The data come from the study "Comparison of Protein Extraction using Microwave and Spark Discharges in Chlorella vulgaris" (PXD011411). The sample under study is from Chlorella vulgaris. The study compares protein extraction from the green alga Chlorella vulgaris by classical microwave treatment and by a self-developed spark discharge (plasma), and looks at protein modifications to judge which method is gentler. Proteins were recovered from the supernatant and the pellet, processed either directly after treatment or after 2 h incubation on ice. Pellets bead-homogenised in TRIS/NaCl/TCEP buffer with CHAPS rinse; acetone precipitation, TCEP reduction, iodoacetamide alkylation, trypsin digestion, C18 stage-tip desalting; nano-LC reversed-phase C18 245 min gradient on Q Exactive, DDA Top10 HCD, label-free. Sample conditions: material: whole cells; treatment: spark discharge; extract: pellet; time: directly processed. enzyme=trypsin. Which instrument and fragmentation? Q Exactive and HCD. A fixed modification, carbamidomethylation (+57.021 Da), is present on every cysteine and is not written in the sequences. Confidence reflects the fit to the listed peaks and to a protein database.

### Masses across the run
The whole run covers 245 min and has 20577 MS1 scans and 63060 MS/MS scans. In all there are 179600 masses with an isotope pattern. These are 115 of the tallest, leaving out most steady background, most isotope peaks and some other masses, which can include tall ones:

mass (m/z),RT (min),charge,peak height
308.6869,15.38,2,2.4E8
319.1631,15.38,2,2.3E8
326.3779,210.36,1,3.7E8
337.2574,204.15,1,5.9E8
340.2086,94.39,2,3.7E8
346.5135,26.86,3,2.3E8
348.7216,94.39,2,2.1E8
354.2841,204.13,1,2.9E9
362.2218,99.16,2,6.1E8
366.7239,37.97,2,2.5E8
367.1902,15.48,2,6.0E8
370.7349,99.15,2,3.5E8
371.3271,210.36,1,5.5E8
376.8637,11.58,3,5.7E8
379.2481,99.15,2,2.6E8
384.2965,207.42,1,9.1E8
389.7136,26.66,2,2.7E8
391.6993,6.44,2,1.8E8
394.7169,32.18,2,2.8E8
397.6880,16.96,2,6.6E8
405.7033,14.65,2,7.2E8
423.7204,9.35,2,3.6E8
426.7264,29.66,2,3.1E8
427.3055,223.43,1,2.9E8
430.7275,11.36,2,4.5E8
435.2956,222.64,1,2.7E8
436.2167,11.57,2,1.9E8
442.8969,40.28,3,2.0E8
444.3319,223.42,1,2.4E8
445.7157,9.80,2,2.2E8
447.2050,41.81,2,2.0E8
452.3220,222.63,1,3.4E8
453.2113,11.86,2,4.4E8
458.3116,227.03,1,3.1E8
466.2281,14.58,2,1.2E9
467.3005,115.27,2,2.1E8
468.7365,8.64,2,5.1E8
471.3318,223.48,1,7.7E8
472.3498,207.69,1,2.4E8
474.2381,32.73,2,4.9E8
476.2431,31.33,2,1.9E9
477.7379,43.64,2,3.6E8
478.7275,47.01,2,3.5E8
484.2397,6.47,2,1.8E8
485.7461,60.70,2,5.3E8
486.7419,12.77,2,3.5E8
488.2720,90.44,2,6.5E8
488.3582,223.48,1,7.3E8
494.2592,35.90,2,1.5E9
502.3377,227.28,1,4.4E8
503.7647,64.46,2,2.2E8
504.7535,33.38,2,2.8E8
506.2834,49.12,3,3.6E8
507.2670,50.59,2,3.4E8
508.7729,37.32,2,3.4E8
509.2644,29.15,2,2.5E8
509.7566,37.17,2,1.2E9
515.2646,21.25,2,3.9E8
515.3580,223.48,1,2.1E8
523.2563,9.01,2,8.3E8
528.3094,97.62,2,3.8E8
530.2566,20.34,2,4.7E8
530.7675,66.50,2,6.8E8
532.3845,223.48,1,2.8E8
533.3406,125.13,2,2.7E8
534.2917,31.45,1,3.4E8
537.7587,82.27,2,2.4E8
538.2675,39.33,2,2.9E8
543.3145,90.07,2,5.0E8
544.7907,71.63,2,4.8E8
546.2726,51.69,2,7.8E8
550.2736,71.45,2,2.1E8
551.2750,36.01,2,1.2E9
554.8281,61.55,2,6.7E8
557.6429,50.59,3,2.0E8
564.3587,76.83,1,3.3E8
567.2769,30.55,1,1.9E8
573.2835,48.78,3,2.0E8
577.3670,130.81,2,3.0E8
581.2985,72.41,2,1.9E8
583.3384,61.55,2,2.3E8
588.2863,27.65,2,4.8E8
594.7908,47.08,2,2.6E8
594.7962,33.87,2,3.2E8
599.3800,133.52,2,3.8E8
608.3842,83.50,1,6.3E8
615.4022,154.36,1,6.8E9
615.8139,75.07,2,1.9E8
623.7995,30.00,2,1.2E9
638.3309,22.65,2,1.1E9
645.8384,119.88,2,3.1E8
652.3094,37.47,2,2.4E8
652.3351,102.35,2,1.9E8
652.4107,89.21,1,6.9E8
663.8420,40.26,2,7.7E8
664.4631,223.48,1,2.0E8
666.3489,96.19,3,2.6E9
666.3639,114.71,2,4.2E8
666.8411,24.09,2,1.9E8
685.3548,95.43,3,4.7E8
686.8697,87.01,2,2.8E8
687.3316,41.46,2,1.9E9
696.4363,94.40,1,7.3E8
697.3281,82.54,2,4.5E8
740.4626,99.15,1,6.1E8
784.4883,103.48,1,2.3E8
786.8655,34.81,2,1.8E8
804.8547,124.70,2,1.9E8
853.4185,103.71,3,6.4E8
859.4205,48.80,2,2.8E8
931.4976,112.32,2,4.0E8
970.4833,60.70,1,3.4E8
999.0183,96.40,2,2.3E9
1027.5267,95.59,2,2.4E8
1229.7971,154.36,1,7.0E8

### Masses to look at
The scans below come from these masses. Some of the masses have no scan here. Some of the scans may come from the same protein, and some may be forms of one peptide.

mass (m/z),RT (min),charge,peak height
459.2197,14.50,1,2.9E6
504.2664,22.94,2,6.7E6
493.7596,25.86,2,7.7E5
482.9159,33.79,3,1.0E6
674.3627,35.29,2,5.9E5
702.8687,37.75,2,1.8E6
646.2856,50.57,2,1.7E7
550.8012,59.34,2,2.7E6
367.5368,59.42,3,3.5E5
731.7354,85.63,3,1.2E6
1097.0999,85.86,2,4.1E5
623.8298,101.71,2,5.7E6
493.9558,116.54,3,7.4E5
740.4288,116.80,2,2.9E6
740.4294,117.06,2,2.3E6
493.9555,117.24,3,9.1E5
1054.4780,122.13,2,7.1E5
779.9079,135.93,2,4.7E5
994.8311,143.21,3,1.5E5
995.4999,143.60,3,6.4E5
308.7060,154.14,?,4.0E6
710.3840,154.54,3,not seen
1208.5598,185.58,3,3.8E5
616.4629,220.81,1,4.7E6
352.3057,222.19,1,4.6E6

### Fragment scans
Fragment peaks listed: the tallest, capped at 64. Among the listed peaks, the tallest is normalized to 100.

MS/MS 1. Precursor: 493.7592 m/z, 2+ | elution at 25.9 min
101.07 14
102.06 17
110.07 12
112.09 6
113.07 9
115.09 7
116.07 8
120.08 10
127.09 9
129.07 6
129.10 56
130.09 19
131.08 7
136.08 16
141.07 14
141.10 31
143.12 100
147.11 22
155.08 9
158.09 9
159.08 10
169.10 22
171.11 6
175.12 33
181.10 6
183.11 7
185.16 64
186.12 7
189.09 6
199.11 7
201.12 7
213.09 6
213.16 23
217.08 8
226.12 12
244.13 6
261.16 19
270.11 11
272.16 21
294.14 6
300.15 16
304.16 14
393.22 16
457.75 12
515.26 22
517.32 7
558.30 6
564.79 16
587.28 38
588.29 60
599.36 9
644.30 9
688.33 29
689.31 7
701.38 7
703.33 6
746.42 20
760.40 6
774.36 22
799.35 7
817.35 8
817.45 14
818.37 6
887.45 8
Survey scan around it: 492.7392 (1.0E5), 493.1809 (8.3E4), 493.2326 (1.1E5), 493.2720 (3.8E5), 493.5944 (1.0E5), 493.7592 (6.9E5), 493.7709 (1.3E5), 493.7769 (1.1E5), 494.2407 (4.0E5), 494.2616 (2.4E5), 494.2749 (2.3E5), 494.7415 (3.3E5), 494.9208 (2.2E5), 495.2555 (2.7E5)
Leading candidate: VLADPTENK
Probability: 0.99
Source protein: Aspartate aminotransferase (D9Q98_001363, A0A9D4TZR0)
Identified fragments: imm. E (102.06), y1-H2O (129.10), y1-NH3 (130.09), y1 (147.11), a2 (185.16), b2 (213.16), y2-NH3 (244.13), y2 (261.16), int(LAD) (300.15), y6 (703.33), y7 (774.36), y8 (887.45)

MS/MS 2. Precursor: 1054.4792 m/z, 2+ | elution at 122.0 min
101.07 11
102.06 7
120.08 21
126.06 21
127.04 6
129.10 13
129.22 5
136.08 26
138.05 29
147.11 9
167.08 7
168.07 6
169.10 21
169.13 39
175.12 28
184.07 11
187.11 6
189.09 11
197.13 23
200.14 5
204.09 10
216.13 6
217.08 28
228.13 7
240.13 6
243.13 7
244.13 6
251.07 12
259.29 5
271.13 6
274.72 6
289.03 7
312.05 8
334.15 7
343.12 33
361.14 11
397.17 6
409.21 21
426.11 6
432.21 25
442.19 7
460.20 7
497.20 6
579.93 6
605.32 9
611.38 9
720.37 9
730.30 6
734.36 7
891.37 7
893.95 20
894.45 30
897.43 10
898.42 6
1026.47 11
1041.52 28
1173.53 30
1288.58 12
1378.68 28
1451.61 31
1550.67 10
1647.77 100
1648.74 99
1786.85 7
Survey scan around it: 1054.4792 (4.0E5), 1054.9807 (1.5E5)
Leading candidate: SESGVPVYDFEYELESTR selected as M+1
Probability: 0.99
Source protein: PsbP C-terminal domain-containing protein (D9Q98_008555, A0A9D4YTU6)
Identified fragments: imm. E (102.06), imm. F (120.08), imm. Y (136.08), y1 (175.12), a2 (189.09), b2 (217.08), int(SGV) (244.13), b4-H2O (343.12), b4 (361.14), a5 (432.21), b5-H2O (442.19), b5 (460.20), y5 (605.32), y6 (734.36), y7 (897.43), y8 (1026.47), y9 (1173.53), y10 (1288.58), y11 (1451.61), y12 (1550.67), y13 (1647.77), y15-NH3 (1786.85)

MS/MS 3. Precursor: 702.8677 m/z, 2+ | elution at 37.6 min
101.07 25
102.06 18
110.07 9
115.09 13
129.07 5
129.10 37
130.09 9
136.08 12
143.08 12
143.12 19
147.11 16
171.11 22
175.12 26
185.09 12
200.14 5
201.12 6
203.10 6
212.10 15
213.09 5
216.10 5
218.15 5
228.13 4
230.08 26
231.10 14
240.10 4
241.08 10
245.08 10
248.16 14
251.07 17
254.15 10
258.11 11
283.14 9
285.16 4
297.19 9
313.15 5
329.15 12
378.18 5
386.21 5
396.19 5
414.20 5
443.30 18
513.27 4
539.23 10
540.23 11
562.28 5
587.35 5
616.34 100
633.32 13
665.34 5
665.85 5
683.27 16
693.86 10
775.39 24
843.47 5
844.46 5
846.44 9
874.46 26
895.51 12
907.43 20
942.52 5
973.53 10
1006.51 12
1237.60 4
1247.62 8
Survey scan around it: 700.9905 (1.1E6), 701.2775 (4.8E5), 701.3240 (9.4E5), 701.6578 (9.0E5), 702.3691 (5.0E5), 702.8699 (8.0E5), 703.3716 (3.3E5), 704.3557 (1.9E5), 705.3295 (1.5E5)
Leading candidate: AGTTTVVAAAGTN[Deamidated]AAK
Probability: 0.85
Source protein: SAP domain-containing protein (D9Q98_009197, A0A9D4TNZ7)
Identified fragments: a2 (101.07), b2 (129.07), y1-H2O (129.10), y1-NH3 (130.09), y1 (147.11), y2-H2O (200.14), y2-NH3 (201.12), b3-H2O (212.10), y2 (218.15), int(N[Deamidated]AA) (258.11), b4-H2O (313.15), y4-H2O (386.21), b5-H2O (414.20), b6-H2O (513.27), y6 (562.28), y7 (633.32), precursor-H2O^2 (693.86), y9 (775.39), y10 (874.46), y11 (973.53)

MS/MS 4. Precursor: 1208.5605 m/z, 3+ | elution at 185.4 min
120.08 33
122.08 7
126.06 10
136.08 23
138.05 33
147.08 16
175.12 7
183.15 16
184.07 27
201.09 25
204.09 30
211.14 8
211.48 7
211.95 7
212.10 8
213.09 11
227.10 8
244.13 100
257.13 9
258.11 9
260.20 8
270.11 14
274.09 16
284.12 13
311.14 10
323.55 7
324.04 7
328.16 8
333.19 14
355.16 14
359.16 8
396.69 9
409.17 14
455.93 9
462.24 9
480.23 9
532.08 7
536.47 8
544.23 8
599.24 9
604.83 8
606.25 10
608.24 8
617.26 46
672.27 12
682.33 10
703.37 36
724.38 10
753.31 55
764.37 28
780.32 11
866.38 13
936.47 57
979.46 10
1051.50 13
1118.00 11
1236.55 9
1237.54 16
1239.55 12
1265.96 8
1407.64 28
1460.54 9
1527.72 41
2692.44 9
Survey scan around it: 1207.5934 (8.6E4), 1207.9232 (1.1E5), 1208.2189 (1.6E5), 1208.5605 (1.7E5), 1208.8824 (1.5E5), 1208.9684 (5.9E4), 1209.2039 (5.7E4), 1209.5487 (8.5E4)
Leading candidate: none found

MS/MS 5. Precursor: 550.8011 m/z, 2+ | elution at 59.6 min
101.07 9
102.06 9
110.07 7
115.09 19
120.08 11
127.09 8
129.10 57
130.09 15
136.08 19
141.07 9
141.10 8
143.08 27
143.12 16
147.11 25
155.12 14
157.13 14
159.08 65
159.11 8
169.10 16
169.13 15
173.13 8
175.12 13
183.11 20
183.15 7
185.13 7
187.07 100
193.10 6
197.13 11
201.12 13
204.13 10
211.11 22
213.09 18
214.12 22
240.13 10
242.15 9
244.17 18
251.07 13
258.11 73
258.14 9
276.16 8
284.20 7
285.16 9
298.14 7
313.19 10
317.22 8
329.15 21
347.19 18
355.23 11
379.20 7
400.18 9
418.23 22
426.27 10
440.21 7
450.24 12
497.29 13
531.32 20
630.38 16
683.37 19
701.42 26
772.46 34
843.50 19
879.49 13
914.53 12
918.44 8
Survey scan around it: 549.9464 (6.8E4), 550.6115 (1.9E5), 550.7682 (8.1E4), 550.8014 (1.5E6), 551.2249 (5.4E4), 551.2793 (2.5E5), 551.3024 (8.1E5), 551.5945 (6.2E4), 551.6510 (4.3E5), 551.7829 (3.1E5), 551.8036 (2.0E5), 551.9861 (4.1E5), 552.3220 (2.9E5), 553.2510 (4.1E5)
Leading candidate: N[Deamidated]AAAAAVLAAEK
Probability: 0.98
Source protein: SAP domain-containing protein (D9Q98_009197, A0A9D4TNZ7)
Identified fragments: imm. E (102.06), int(AA-CO) (115.09), y1-H2O (129.10), y1-NH3 (130.09), int(AA) (143.08), y1 (147.11), int(LA-CO) (157.13), a2 (159.08), int(LA) (185.13), b2 (187.07), int(AAA) (214.12), int(AAV) (242.15), b3 (258.11), y2-H2O (258.14), y2 (276.16), int(AVL) (284.20), int(AAAA) (285.16), int(AAAV) (313.19), b4 (329.15), y3 (347.19), int(AAVL) (355.23), b5 (400.18), y4 (418.23), y5 (531.32), y6 (630.38), b8 (683.37), y7 (701.42), y8 (772.46), y9 (843.50), y10 (914.53)

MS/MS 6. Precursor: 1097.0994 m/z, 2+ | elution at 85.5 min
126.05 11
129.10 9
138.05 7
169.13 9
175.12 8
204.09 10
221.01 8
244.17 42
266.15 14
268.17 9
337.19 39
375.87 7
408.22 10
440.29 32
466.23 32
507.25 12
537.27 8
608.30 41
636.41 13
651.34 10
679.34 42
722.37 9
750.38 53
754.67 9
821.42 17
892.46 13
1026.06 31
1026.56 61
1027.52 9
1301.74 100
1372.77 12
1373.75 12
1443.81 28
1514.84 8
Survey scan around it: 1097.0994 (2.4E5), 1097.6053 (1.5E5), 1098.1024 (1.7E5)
Leading candidate: AAPPAAEAAAAPTPAVEAPVPVPK
Probability: 0.90
Source protein: SAP domain-containing protein (D9Q98_009197, A0A9D4TNZ7)
Identified fragments: y1-H2O (129.10), y2 (244.17), int(APP) (266.15), int(PAV) (268.17), b4 (337.19), b5 (408.22), y4 (440.29), int(PPAAE) (466.23), int(PPAAEA) (537.27), b7 (608.30), y6 (636.41), a8 (651.34), b8 (679.34), b9 (750.38), b10 (821.42), b11 (892.46), y22^2 (1026.06), y22^2 M+1 (1026.56), y13 (1301.74), y14 (1372.77), y15 (1443.81), y16 (1514.84)

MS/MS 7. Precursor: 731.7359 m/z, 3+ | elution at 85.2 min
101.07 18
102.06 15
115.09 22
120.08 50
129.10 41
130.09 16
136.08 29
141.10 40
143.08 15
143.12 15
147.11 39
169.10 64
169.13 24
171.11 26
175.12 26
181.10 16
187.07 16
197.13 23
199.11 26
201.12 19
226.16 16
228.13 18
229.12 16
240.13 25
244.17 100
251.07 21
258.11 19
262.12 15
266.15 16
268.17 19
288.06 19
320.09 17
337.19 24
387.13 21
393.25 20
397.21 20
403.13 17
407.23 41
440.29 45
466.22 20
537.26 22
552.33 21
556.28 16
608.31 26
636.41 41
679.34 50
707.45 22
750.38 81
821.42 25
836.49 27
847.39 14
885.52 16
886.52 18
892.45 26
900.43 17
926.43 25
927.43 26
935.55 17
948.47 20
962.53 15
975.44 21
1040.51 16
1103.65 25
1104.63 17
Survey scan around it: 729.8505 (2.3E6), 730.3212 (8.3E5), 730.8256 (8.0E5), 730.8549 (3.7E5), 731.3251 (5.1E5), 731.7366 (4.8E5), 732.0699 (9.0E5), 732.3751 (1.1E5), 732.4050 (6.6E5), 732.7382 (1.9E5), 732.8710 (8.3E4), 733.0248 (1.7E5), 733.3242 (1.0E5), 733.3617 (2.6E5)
Same neutral mass as scan 6, in a different charge state and at about the same time. Shared peaks include that scan's b7, b8, b9, b10, b11, y2, y4 and y6.
Leading candidate: AAPPAAEAAAAPTPAVEAPVPVPK
Probability: 0.99
Source protein: SAP domain-containing protein (D9Q98_009197, A0A9D4TNZ7)
Identified fragments: imm. E (102.06), a2 (115.09), y1-H2O (129.10), y1-NH3 (130.09), b2 (143.08), y1 (147.11), y2-H2O (226.16), b3 (240.13), y2 (244.17), int(APP) (266.15), int(PAV) (268.17), b4 (337.19), int(PVPV) (393.25), int(PAVE) (397.21), y4 (440.29), int(PPAAEA) (537.26), y11^2 (552.33), b7 (608.31), y6 (636.41), b8 (679.34), y7 (707.45), b9 (750.38), b10 (821.42), y8 (836.49), b11 (892.45), y9 (935.55), y11 (1103.65)

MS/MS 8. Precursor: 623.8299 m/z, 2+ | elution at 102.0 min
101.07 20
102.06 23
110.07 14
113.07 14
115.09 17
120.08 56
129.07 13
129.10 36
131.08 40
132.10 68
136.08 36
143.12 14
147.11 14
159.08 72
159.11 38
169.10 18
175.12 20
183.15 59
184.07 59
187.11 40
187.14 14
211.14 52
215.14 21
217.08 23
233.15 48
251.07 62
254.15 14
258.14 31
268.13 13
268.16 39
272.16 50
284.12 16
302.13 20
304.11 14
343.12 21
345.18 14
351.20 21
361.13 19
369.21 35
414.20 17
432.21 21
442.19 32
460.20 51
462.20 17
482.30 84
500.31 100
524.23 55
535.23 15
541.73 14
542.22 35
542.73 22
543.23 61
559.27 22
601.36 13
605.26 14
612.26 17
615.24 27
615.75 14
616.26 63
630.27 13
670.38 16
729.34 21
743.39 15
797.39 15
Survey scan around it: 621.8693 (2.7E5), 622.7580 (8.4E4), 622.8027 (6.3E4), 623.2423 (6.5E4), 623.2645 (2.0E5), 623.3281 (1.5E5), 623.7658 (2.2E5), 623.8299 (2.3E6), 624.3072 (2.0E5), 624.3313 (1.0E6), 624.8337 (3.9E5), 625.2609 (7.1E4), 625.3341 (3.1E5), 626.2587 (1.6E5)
Leading candidate: no peptide assigned

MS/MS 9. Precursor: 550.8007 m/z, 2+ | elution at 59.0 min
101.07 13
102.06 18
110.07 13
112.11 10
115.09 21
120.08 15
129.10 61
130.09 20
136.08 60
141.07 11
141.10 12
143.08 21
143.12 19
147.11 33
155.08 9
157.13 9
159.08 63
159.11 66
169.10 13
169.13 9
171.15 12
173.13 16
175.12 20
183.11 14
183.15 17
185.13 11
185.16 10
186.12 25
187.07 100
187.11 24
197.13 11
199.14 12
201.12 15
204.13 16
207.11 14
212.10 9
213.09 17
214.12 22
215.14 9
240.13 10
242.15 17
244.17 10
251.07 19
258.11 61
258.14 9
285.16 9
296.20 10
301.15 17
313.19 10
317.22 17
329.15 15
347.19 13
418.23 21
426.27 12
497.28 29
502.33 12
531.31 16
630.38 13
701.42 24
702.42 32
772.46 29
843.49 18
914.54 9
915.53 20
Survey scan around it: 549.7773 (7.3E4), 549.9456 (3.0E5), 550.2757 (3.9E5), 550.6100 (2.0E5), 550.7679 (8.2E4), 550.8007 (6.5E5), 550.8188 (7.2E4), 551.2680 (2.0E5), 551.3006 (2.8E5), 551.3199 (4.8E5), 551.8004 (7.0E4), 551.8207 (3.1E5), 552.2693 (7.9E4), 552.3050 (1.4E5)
Same precursor as scan 5. Shared peaks include scan 5's y3, y4, y5, y6, y7, y8, y9 and y10.
Leading candidate: N[Deamidated]AAAAAVLAAEK
Probability: 0.98
Source protein: SAP domain-containing protein (D9Q98_009197, A0A9D4TNZ7)
Identified fragments: imm. E (102.06), y1-H2O (129.10), y1-NH3 (130.09), y1 (147.11), a2 (159.08), b2 (187.07), int(AAA) (214.12), int(AAV) (242.15), b3 (258.11), y2-H2O (258.14), int(AAAA) (285.16), a4 (301.15), int(AAAV) (313.19), b4 (329.15), y3 (347.19), y4 (418.23), y5 (531.31), y6 (630.38), y7 (701.42), y8 (772.46), y9 (843.49), y10 (914.54)

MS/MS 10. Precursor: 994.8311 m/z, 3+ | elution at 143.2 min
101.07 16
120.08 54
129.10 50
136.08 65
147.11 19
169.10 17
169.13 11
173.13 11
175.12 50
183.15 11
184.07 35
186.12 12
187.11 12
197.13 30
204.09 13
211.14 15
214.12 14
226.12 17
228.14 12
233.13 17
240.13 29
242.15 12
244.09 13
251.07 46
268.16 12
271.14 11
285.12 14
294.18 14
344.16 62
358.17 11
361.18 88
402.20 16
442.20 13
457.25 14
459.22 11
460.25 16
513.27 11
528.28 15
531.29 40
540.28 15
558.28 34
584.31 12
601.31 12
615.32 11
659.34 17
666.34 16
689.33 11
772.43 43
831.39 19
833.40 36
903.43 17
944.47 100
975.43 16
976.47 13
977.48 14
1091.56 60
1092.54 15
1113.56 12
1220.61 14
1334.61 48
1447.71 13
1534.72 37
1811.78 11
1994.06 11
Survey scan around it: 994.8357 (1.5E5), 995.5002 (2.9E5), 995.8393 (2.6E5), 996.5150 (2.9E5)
Leading candidate: STNVGVTVYPVM[Oxidation]IASLDQFGDLQAVGER
Probability: 0.99
Source protein: PsbP C-terminal domain-containing protein (D9Q98_008555, A0A9D4YTU6)
Identified fragments: imm. Q (101.07), imm. F (120.08), imm. Y (136.08), int(PV-CO) (169.13), y1 (175.12), int(NV-CO) (186.12), int(PV) (197.13), int(NV) (214.12), int(AVG) (228.14), int(LQ) (242.15), int(DQ) (244.09), int(NVG) (271.14), b3-H2O (285.12), y3-NH3 (344.16), y3 (361.18), b4 (402.20), b5-NH3 (442.20), int(PVM[Oxidation]I) (457.25), b5 (459.22), y4 (460.25), int(PVM[Oxidation]IA) (528.28), y5 (531.29), b6-H2O (540.28), b6 (558.28), y11-H2O^2 (601.31), int(PVM[Oxidation]IAS) (615.32), b7 (659.34), y7 (772.43), y9 (944.47), y10 (1091.56), y12 (1334.61), y13 (1447.71), y14 (1534.72)

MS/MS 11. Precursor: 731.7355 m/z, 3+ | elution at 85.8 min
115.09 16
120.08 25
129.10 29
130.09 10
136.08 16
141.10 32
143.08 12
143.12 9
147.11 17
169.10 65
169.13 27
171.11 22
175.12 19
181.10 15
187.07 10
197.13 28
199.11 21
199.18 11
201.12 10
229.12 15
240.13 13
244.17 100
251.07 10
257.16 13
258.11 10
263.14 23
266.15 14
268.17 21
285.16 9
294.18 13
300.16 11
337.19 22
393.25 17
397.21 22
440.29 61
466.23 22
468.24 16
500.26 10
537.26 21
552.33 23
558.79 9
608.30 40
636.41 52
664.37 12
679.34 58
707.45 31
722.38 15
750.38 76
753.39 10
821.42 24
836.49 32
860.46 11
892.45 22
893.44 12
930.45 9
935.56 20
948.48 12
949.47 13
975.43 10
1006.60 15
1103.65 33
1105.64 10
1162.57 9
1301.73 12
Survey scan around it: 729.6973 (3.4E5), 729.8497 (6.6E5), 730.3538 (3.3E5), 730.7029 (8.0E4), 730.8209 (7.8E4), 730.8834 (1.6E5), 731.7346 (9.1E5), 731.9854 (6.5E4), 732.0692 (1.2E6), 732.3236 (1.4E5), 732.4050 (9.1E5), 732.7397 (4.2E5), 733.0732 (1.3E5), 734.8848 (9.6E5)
Same neutral mass as scan 6, in a different charge state and at about the same time. Recurring here: that scan's b7, b8, b9, b10, b11, y2, y4 and y6.
Leading candidate: AAPPAAEAAAAPTPAVEAPVPVPK
Probability: 0.99
Source protein: SAP domain-containing protein (D9Q98_009197, A0A9D4TNZ7)
Identified fragments: a2 (115.09), y1-H2O (129.10), y1-NH3 (130.09), int(AP-CO) (141.10), b2 (143.08), int(AV-CO) (143.12), y1 (147.11), int(AP) (169.10), int(PV-CO) (169.13), int(AV) (171.11), int(PT-H2O) (181.10), int(PV) (197.13), int(PT) (199.11), int(VE-CO) (201.12), int(VE) (229.12), b3 (240.13), y2 (244.17), int(APP) (266.15), int(PAV) (268.17), int(AAAA) (285.16), int(PVP) (294.18), int(AVE) (300.16), b4 (337.19), int(PVPV) (393.25), int(PAVE) (397.21), y4 (440.29), int(PPAAE) (466.23), int(PAVEA) (468.24), int(PPAAEA) (537.26), y11^2 (552.33), b7 (608.30), y6 (636.41), b8 (679.34), y7 (707.45), a9 (722.38), b9 (750.38), b10 (821.42), y8 (836.49), b11 (892.45), y9 (935.56), y10 (1006.60), y11 (1103.65)

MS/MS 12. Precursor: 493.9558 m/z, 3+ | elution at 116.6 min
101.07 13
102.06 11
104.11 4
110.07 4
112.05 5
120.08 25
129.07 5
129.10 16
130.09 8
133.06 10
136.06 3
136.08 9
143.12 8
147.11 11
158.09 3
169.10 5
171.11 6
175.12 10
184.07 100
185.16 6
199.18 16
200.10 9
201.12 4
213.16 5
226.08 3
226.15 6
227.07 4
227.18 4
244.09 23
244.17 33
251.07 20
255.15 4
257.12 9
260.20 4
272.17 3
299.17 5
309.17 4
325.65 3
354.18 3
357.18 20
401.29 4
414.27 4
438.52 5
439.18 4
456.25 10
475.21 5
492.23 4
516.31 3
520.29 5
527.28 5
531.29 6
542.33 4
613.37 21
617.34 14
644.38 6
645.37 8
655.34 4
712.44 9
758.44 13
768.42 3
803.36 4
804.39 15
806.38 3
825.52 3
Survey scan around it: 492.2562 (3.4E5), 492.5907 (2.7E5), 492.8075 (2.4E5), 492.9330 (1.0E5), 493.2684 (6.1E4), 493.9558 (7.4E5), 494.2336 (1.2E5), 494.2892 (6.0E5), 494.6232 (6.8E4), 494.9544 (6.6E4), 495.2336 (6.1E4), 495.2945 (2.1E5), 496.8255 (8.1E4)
Leading candidate: DQLVAQLVAQGLPK
Probability: 0.99
Source protein: SAP domain-containing protein (D9Q98_009197, A0A9D4TNZ7)
Identified fragments: imm. Q (101.07), y1-H2O (129.10), y1-NH3 (130.09), y1 (147.11), b2-H2O (226.08), y2-H2O (226.15), b2-NH3 (227.07), b2 (244.09), y2 (244.17), int(AQG) (257.12), int(VAQ) (299.17), b3 (357.18), y4 (414.27), b4 (456.25), b5 (527.28), y5 (542.33), y6 (613.37), b6 (655.34), y7 (712.44), b7 (768.42), y8 (825.52)

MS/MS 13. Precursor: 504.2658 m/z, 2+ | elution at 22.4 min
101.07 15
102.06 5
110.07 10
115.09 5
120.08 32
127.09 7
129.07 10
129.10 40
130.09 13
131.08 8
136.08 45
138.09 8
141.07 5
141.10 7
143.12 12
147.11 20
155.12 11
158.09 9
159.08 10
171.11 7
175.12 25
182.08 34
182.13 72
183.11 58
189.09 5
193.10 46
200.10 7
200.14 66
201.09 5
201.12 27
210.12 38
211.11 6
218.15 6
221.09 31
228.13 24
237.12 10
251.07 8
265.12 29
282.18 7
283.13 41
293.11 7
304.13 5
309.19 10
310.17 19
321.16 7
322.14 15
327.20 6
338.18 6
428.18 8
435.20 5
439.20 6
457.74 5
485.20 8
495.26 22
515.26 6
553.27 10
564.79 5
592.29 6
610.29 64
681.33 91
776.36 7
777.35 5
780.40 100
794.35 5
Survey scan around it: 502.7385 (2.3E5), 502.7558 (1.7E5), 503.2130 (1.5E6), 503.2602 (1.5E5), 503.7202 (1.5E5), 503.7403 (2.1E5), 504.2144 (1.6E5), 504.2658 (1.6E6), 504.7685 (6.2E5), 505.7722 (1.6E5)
Leading candidate: QVVAGTNYR
Probability: 0.99
Source protein: t-SNARE coiled-coil homology domain-containing protein (D9Q98_003731, A0A9D4TTN4)
Identified fragments: a1 (101.07), int(AG) (129.07), int(GT-CO) (131.08), imm. Y (136.08), int(GT-H2O) (141.07), int(VA-CO) (143.12), y1-NH3 (158.09), int(GT) (159.08), int(VA) (171.11), y1 (175.12), a2 (200.14), b2-H2O (210.12), b2-NH3 (211.11), b2 (228.13), b3-H2O (309.19), b3-NH3 (310.17), y2-NH3 (321.16), b3 (327.20), y2 (338.18), y3-NH3 (435.20), precursor-H2O^2 (495.26), y4 (553.27), y5-H2O (592.29), y5 (610.29), y6 (681.33), y7 (780.40)

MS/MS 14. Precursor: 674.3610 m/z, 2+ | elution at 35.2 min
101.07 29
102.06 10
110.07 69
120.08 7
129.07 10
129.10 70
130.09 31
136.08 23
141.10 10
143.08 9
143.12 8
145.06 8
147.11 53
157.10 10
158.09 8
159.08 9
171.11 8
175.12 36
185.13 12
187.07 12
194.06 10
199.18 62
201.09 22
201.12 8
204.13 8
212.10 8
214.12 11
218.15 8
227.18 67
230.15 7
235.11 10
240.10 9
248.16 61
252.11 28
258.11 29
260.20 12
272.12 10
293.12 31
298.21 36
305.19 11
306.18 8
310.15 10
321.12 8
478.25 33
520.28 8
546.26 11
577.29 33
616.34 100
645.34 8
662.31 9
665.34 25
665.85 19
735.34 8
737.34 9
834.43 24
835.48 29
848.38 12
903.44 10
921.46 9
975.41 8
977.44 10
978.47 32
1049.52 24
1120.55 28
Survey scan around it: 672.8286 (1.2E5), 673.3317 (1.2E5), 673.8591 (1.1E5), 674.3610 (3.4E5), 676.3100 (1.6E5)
Leading candidate: LLAAGSGTVGGGTGTK selected as M+1
Probability: 0.90
Source protein: SAP domain-containing protein (D9Q98_009197, A0A9D4TNZ7)
Identified fragments: y1-H2O (129.10), y1-NH3 (130.09), y1 (147.11), a2 (199.18), int(VGG) (214.12), b2 (227.18), y2-H2O (230.15), y2 (248.16), b3 (298.21), y3 (305.19), y6 (520.28), y7 (577.29), precursor-NH3^2 (665.34), y10 (834.43), y11-H2O (903.44), y11 (921.46), y12 (978.47), y13 (1049.52), y14 (1120.55)

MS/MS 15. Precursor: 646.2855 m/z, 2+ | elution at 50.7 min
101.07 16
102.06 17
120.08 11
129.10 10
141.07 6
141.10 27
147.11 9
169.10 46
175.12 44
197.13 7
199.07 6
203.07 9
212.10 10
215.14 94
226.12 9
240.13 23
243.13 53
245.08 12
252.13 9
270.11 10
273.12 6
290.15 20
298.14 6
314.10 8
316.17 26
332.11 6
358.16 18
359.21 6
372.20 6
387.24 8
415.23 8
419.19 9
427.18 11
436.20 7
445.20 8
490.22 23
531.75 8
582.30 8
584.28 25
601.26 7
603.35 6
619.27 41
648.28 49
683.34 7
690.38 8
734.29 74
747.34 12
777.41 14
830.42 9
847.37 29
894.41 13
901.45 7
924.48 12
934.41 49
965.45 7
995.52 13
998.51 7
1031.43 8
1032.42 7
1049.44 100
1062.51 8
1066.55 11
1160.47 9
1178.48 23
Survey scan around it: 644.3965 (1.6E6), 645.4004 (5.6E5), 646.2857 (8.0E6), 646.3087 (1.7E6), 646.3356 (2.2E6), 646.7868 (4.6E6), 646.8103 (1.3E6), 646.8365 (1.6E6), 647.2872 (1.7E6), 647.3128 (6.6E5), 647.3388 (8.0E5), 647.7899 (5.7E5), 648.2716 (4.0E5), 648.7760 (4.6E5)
Leading candidate: LEDSLDEAEDR
Probability: 0.99
Source protein: t-SNARE coiled-coil homology domain-containing protein (D9Q98_003731, A0A9D4TTN4)
Identified fragments: imm. E (102.06), y1 (175.12), int(DS) (203.07), a2 (215.14), b2 (243.13), int(ED) (245.08), y2-NH3 (273.12), y2 (290.15), int(EDS-H2O) (314.10), int(EDS) (332.11), b3 (358.16), y3 (419.19), b4-H2O (427.18), b4 (445.20), y5 (619.27), y6 (734.29), y7 (847.37), y8 (934.41), y9-H2O (1031.43), y9-NH3 (1032.42), y9 (1049.44), y10-H2O (1160.47), y10 (1178.48)

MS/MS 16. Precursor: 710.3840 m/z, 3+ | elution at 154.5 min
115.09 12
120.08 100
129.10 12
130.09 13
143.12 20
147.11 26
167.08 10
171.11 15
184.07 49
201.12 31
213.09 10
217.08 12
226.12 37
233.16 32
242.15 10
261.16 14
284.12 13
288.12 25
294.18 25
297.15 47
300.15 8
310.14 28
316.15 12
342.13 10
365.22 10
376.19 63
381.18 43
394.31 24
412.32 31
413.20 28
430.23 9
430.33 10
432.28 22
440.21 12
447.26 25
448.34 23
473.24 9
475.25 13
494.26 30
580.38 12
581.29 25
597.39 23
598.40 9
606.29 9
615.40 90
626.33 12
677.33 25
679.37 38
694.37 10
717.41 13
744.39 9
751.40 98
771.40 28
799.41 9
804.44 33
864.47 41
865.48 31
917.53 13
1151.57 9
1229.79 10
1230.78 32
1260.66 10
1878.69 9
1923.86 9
Leading candidate: FLDVPQAPPDAILGISEAFK selected as M+1
Probability: 0.99
Source protein: Aspartate aminotransferase (D9Q98_001363, A0A9D4TZR0)
Identified fragments: imm. F (120.08), y1-H2O (129.10), y1-NH3 (130.09), y1 (147.11), a2 (233.16), b2 (261.16), int(PDA) (284.12), int(SEA) (288.12), y2 (294.18), int(PQA) (297.15), int(DAI) (300.15), int(PPD) (310.14), y3 (365.22), b3 (376.19), int(APPD) (381.18), int(DVPQ) (440.21), a4 (447.26), b4 (475.25), y4 (494.26), y5 (581.29), int(PQAPPD) (606.29), y13^2 (679.37), y6 (694.37), y7 (751.40), b7 (771.40), b11 (1151.57)

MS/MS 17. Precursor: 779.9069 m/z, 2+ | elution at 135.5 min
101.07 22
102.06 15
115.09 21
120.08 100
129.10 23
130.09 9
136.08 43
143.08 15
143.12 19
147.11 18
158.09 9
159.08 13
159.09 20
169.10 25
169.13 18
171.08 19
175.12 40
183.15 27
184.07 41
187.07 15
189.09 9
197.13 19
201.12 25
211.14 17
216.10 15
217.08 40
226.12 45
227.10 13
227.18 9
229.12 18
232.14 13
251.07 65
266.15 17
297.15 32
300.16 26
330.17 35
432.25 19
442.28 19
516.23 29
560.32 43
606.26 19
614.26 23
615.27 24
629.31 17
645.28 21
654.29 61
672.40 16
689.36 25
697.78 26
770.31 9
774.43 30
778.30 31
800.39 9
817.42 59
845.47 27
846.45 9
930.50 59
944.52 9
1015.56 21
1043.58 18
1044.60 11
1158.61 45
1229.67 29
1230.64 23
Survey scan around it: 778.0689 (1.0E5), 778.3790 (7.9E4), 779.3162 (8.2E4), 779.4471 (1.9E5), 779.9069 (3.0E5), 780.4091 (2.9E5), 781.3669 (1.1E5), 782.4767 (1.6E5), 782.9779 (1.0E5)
Leading candidate: TDIADLLQEGASLGR
Probability: 0.99
Source protein: AAA+ ATPase domain-containing protein (D9Q98_004305, A0A9D4TS46)
Identified fragments: imm. Q (101.07), imm. E (102.06), y1-NH3 (158.09), y1 (175.12), a2 (189.09), int(GAS) (216.10), b2 (217.08), y2 (232.14), int(DIA) (300.16), b3 (330.17), y4 (432.25), b5 (516.23), y6 (560.32), b6 (629.31), y7 (689.36), y8-NH3 (800.39), y8 (817.42), y9 (930.50), y10 (1043.58), y11 (1158.61), y12 (1229.67)

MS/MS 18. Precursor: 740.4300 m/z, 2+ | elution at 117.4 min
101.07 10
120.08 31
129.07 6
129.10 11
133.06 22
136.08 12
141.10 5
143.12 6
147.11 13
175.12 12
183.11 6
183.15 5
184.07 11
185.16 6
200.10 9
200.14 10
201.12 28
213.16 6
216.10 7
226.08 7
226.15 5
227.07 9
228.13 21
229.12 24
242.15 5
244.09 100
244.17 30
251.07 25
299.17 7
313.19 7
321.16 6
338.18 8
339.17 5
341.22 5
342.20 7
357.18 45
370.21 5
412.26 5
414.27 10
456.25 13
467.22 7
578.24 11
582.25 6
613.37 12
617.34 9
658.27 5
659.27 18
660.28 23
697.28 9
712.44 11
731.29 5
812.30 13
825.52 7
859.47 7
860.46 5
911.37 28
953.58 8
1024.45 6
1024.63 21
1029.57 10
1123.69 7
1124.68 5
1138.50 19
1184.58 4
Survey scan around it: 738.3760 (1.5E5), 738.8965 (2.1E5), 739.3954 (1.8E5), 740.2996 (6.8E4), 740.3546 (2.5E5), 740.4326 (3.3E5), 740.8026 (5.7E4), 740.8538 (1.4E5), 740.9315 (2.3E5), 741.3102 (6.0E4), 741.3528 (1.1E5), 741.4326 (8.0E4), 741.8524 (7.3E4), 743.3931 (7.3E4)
The same neutral mass as scan 12, at another charge. Shared peaks include scan 12's b3, b4, y1, y2, y4, y6, y7 and y8.
Leading candidate: DQLVAQLVAQGLPK
Probability: 0.99
Source protein: SAP domain-containing protein (D9Q98_009197, A0A9D4TNZ7)
Identified fragments: imm. Q (101.07), y1-H2O (129.10), y1 (147.11), a2 (216.10), b2-H2O (226.08), y2-H2O (226.15), b2-NH3 (227.07), b2 (244.09), y2 (244.17), int(VAQ) (299.17), int(AQL) (313.19), b3-H2O (339.17), int(QLV) (341.22), b3 (357.18), int(AQGL) (370.21), int(QLVA) (412.26), y4 (414.27), b4 (456.25), y6 (613.37), y7 (712.44), y8 (825.52), y9 (953.58), y11 (1123.69)
Probably co-isolated: DLINIVDDDEYR, charge 2, m/z 740.35; its peaks: y1 (175.12), b2 (229.12), y2 (338.18), b3 (342.20), y3 (467.22), y4 (582.25), y5 (697.28), y6 (812.30), y7 (911.37), y9 (1138.50)

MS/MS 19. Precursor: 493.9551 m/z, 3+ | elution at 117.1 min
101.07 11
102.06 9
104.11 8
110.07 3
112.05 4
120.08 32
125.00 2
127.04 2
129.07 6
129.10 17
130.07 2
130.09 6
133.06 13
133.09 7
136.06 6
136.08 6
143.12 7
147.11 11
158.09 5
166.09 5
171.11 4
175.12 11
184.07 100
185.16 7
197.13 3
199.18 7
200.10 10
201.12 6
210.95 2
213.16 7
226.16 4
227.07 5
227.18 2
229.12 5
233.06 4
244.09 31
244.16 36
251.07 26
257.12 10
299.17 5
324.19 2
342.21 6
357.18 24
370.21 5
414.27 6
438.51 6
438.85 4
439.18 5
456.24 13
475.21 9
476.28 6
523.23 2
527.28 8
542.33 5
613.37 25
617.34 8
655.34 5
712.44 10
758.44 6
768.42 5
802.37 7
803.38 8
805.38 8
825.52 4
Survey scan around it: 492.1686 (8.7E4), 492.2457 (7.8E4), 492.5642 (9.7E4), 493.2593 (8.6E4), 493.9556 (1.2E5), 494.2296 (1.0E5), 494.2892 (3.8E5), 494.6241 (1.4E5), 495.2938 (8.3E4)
Same neutral mass as scan 18, at another charge and at about the same time. The peaks in common include scan 18's b3, b4, y1, y2, y4, y6, y7 and y8.
Leading candidate: DQLVAQLVAQGLPK
Probability: 0.99
Source protein: SAP domain-containing protein (D9Q98_009197, A0A9D4TNZ7)
Identified fragments: imm. Q (101.07), y1-H2O (129.10), y1-NH3 (130.09), y1 (147.11), y2-H2O (226.16), b2-NH3 (227.07), b2 (244.09), y2 (244.16), int(AQG) (257.12), int(VAQ) (299.17), b3 (357.18), int(AQGL) (370.21), y4 (414.27), b4 (456.24), b5 (527.28), y5 (542.33), y6 (613.37), b6 (655.34), y7 (712.44), b7 (768.42), y8 (825.52)

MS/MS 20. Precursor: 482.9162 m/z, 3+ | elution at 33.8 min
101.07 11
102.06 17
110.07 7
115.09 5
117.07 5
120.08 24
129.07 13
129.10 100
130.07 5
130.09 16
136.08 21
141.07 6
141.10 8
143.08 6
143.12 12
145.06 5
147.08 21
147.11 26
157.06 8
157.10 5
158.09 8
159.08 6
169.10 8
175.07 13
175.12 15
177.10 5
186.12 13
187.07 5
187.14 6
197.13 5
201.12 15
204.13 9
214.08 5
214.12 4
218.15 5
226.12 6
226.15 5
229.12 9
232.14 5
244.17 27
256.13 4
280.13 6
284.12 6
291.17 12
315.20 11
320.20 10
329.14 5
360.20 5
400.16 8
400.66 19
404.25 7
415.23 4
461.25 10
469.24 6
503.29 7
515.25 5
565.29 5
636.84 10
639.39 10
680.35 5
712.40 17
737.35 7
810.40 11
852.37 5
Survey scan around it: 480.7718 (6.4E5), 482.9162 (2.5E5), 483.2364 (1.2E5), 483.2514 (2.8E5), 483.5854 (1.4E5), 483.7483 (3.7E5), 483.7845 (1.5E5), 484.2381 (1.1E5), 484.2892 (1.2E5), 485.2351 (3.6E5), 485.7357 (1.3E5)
Leading candidate: SSGGGGFGKPQTAAPK
Probability: 0.90
Source protein: SAP domain-containing protein (D9Q98_009197, A0A9D4TNZ7)
Identified fragments: imm. Q (101.07), imm. F (120.08), y1-H2O (129.10), y1-NH3 (130.09), a2 (147.08), y1 (147.11), b2-H2O (157.06), b2 (175.07), b3-H2O (214.08), y2-H2O (226.15), y2 (244.17), y3 (315.20), int(PQTAA) (469.24), y14^2 (636.84), y15^2 (680.35), y7 (712.40)

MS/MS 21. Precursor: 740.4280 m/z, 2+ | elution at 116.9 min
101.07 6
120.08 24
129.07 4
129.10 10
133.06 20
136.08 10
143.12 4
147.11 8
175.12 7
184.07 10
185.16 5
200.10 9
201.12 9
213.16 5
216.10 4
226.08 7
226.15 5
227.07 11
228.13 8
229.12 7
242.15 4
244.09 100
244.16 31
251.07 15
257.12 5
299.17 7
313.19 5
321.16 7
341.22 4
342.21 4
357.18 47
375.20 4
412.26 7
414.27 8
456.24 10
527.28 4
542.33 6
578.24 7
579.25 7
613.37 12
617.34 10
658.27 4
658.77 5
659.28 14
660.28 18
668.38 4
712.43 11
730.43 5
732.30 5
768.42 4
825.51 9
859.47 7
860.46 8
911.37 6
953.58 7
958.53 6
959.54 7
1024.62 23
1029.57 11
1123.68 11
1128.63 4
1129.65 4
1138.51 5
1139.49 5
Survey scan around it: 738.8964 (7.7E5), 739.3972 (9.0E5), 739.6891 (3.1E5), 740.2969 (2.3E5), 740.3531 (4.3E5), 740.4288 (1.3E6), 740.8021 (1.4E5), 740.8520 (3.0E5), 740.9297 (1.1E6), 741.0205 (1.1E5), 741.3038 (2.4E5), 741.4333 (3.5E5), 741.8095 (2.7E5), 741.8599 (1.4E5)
Same neutral mass as scan 19, in a different charge state and at about the same time. The peaks in common include that scan's b7, y1, y2, y4, y5, y6, y7 and y8.
Leading candidate: DQLVAQLVAQGLPK
Probability: 0.99
Source protein: SAP domain-containing protein (D9Q98_009197, A0A9D4TNZ7)
Identified fragments: imm. Q (101.07), y1-H2O (129.10), y1 (147.11), int(LV-CO) (185.16), int(AQ) (200.10), int(LV) (213.16), a2 (216.10), b2-H2O (226.08), y2-H2O (226.15), b2-NH3 (227.07), int(QL) (242.15), b2 (244.09), y2 (244.16), int(AQG) (257.12), int(VAQ) (299.17), int(QLV) (341.22), b3 (357.18), int(QLVA) (412.26), y4 (414.27), b4 (456.24), b5 (527.28), y5 (542.33), y6 (613.37), y7 (712.43), b7 (768.42), y8 (825.51), y9 (953.58), y10 (1024.62), y11 (1123.68)
Probably co-isolated: GSGFVAVEIPFTPR, charge 2, m/z 738.90; its peaks: y1 (175.12), y5 (617.34), y6 (730.43), y7 (859.47), y8 (958.53), y9 (1029.57)

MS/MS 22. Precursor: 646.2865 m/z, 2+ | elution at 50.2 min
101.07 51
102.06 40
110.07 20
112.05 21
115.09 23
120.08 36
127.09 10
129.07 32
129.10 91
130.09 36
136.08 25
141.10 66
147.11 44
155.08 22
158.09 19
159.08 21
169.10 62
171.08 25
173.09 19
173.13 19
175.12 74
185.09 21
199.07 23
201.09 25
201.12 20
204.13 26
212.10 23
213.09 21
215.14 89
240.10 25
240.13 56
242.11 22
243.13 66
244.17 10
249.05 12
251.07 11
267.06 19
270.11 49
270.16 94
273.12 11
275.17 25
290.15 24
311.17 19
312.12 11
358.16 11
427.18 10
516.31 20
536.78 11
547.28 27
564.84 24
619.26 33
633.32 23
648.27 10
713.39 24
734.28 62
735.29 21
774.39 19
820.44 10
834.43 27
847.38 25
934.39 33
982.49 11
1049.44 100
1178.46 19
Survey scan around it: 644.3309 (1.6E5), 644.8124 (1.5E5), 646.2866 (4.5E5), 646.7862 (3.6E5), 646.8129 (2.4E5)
Same precursor as scan 15. Recurring here: that scan's b3, y1, y2, y5, y7, y8, y9 and y10.
Leading candidate: LEDSLDEAEDR
Probability: 0.99
Source protein: t-SNARE coiled-coil homology domain-containing protein (D9Q98_003731, A0A9D4TTN4)
Identified fragments: imm. E (102.06), y1-NH3 (158.09), y1 (175.12), a2 (215.14), b2 (243.13), y2-NH3 (273.12), y2 (290.15), b3 (358.16), b4-H2O (427.18), y5 (619.26), y7 (847.38), y8 (934.39), y9 (1049.44), y10 (1178.46)

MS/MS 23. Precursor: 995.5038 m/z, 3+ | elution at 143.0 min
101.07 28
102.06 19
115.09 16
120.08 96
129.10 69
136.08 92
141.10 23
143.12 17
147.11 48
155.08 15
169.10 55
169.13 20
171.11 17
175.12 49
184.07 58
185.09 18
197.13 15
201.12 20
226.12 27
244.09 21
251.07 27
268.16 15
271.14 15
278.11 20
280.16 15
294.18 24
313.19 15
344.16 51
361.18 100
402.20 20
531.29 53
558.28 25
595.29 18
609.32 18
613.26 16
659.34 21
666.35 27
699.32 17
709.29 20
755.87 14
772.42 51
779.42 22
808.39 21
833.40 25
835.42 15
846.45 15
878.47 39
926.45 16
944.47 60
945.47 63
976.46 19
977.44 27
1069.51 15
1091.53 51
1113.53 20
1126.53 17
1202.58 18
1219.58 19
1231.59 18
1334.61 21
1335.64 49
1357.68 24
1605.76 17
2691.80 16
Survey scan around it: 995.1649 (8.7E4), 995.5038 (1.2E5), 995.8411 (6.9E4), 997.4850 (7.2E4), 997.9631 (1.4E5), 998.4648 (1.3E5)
Leading candidate: STNVGVTVYPVM[Oxidation]IASLDQFGDLQAVGER selected as M+2
Probability: 0.90
Source protein: PsbP C-terminal domain-containing protein (D9Q98_008555, A0A9D4YTU6)
Identified fragments: imm. Q (101.07), imm. E (102.06), imm. F (120.08), imm. Y (136.08), y1 (175.12), int(LQA) (313.19), y3-NH3 (344.16), y3 (361.18), b4 (402.20), y5 (531.29), b6 (558.28), b7 (659.34), y7 (772.42), y9-H2O (926.45), y9 (944.47), y9 M+1 (945.47), y10 (1091.53), y11-NH3 (1202.58), y11 (1219.58), y12 (1334.61), y15 (1605.76)

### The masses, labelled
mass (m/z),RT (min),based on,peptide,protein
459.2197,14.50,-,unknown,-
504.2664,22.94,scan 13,QVVAGTNYR,t-SNARE coiled-coil homology domain-containing protein (A0A9D4TTN4)
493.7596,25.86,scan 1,VLADPTENK,Aspartate aminotransferase (A0A9D4TZR0)
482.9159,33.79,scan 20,SSGGGGFGKPQTAAPK,SAP domain-containing protein (A0A9D4TNZ7)
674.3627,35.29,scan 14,LLAAGSGTVGGGTGTK selected as M+1,SAP domain-containing protein (A0A9D4TNZ7)
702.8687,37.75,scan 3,AGTTTVVAAAGTN[Deamidated]AAK,SAP domain-containing protein (A0A9D4TNZ7)
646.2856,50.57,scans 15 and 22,LEDSLDEAEDR,t-SNARE coiled-coil homology domain-containing protein (A0A9D4TTN4)
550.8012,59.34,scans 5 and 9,N[Deamidated]AAAAAVLAAEK,SAP domain-containing protein (A0A9D4TNZ7)
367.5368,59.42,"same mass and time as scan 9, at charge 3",N[Deamidated]AAAAAVLAAEK,SAP domain-containing protein (A0A9D4TNZ7)
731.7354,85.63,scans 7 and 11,AAPPAAEAAAAPTPAVEAPVPVPK,SAP domain-containing protein (A0A9D4TNZ7)
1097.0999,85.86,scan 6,AAPPAAEAAAAPTPAVEAPVPVPK,SAP domain-containing protein (A0A9D4TNZ7)
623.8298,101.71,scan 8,unknown,-
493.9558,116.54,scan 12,DQLVAQLVAQGLPK,SAP domain-containing protein (A0A9D4TNZ7)
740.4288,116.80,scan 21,DQLVAQLVAQGLPK,SAP domain-containing protein (A0A9D4TNZ7)
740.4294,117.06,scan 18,DQLVAQLVAQGLPK,SAP domain-containing protein (A0A9D4TNZ7)
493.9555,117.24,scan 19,DQLVAQLVAQGLPK,SAP domain-containing protein (A0A9D4TNZ7)
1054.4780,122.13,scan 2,SESGVPVYDFEYELESTR selected as M+1,PsbP C-terminal domain-containing protein (A0A9D4YTU6)
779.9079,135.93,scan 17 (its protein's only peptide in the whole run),TDIADLLQEGASLGR,AAA+ ATPase domain-containing protein (A0A9D4TS46) (rests on one peptide)
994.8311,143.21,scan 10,STNVGVTVYPVM[Oxidation]IASLDQFGDLQAVGER,PsbP C-terminal domain-containing protein (A0A9D4YTU6)
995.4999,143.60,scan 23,STNVGVTVYPVM[Oxidation]IASLDQFGDLQAVGER selected as M+2,PsbP C-terminal domain-containing protein (A0A9D4YTU6)
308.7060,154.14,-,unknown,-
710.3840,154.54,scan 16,FLDVPQAPPDAILGISEAFK selected as M+1,Aspartate aminotransferase (A0A9D4TZR0)
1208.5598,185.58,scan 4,unknown,-
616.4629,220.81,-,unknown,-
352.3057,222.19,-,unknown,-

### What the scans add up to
- Scans 1 and 16: 2 peptides of Aspartate aminotransferase (D9Q98_001363, A0A9D4TZR0). These scans cover residues 5-24 and 59-67 of its 405 residues.
- Scans 2, 10 and 23: 2 peptides of PsbP C-terminal domain-containing protein (D9Q98_008555, A0A9D4YTU6). These scans cover residues 141-168 and 191-208 of its 259 residues.
- Scans 3, 5, 6, 7, 9, 11, 12, 14, 18, 19, 20 and 21: 6 peptides of SAP domain-containing protein (D9Q98_009197, A0A9D4TNZ7). These scans cover residues 48-63, 158-181, 258-271, 282-297, 333-348 and 518-529 of its 784 residues.
- Scans 13, 15 and 22: 2 peptides of t-SNARE coiled-coil homology domain-containing protein (D9Q98_003731, A0A9D4TTN4). These scans cover residues 168-176 and 246-256 of its 300 residues.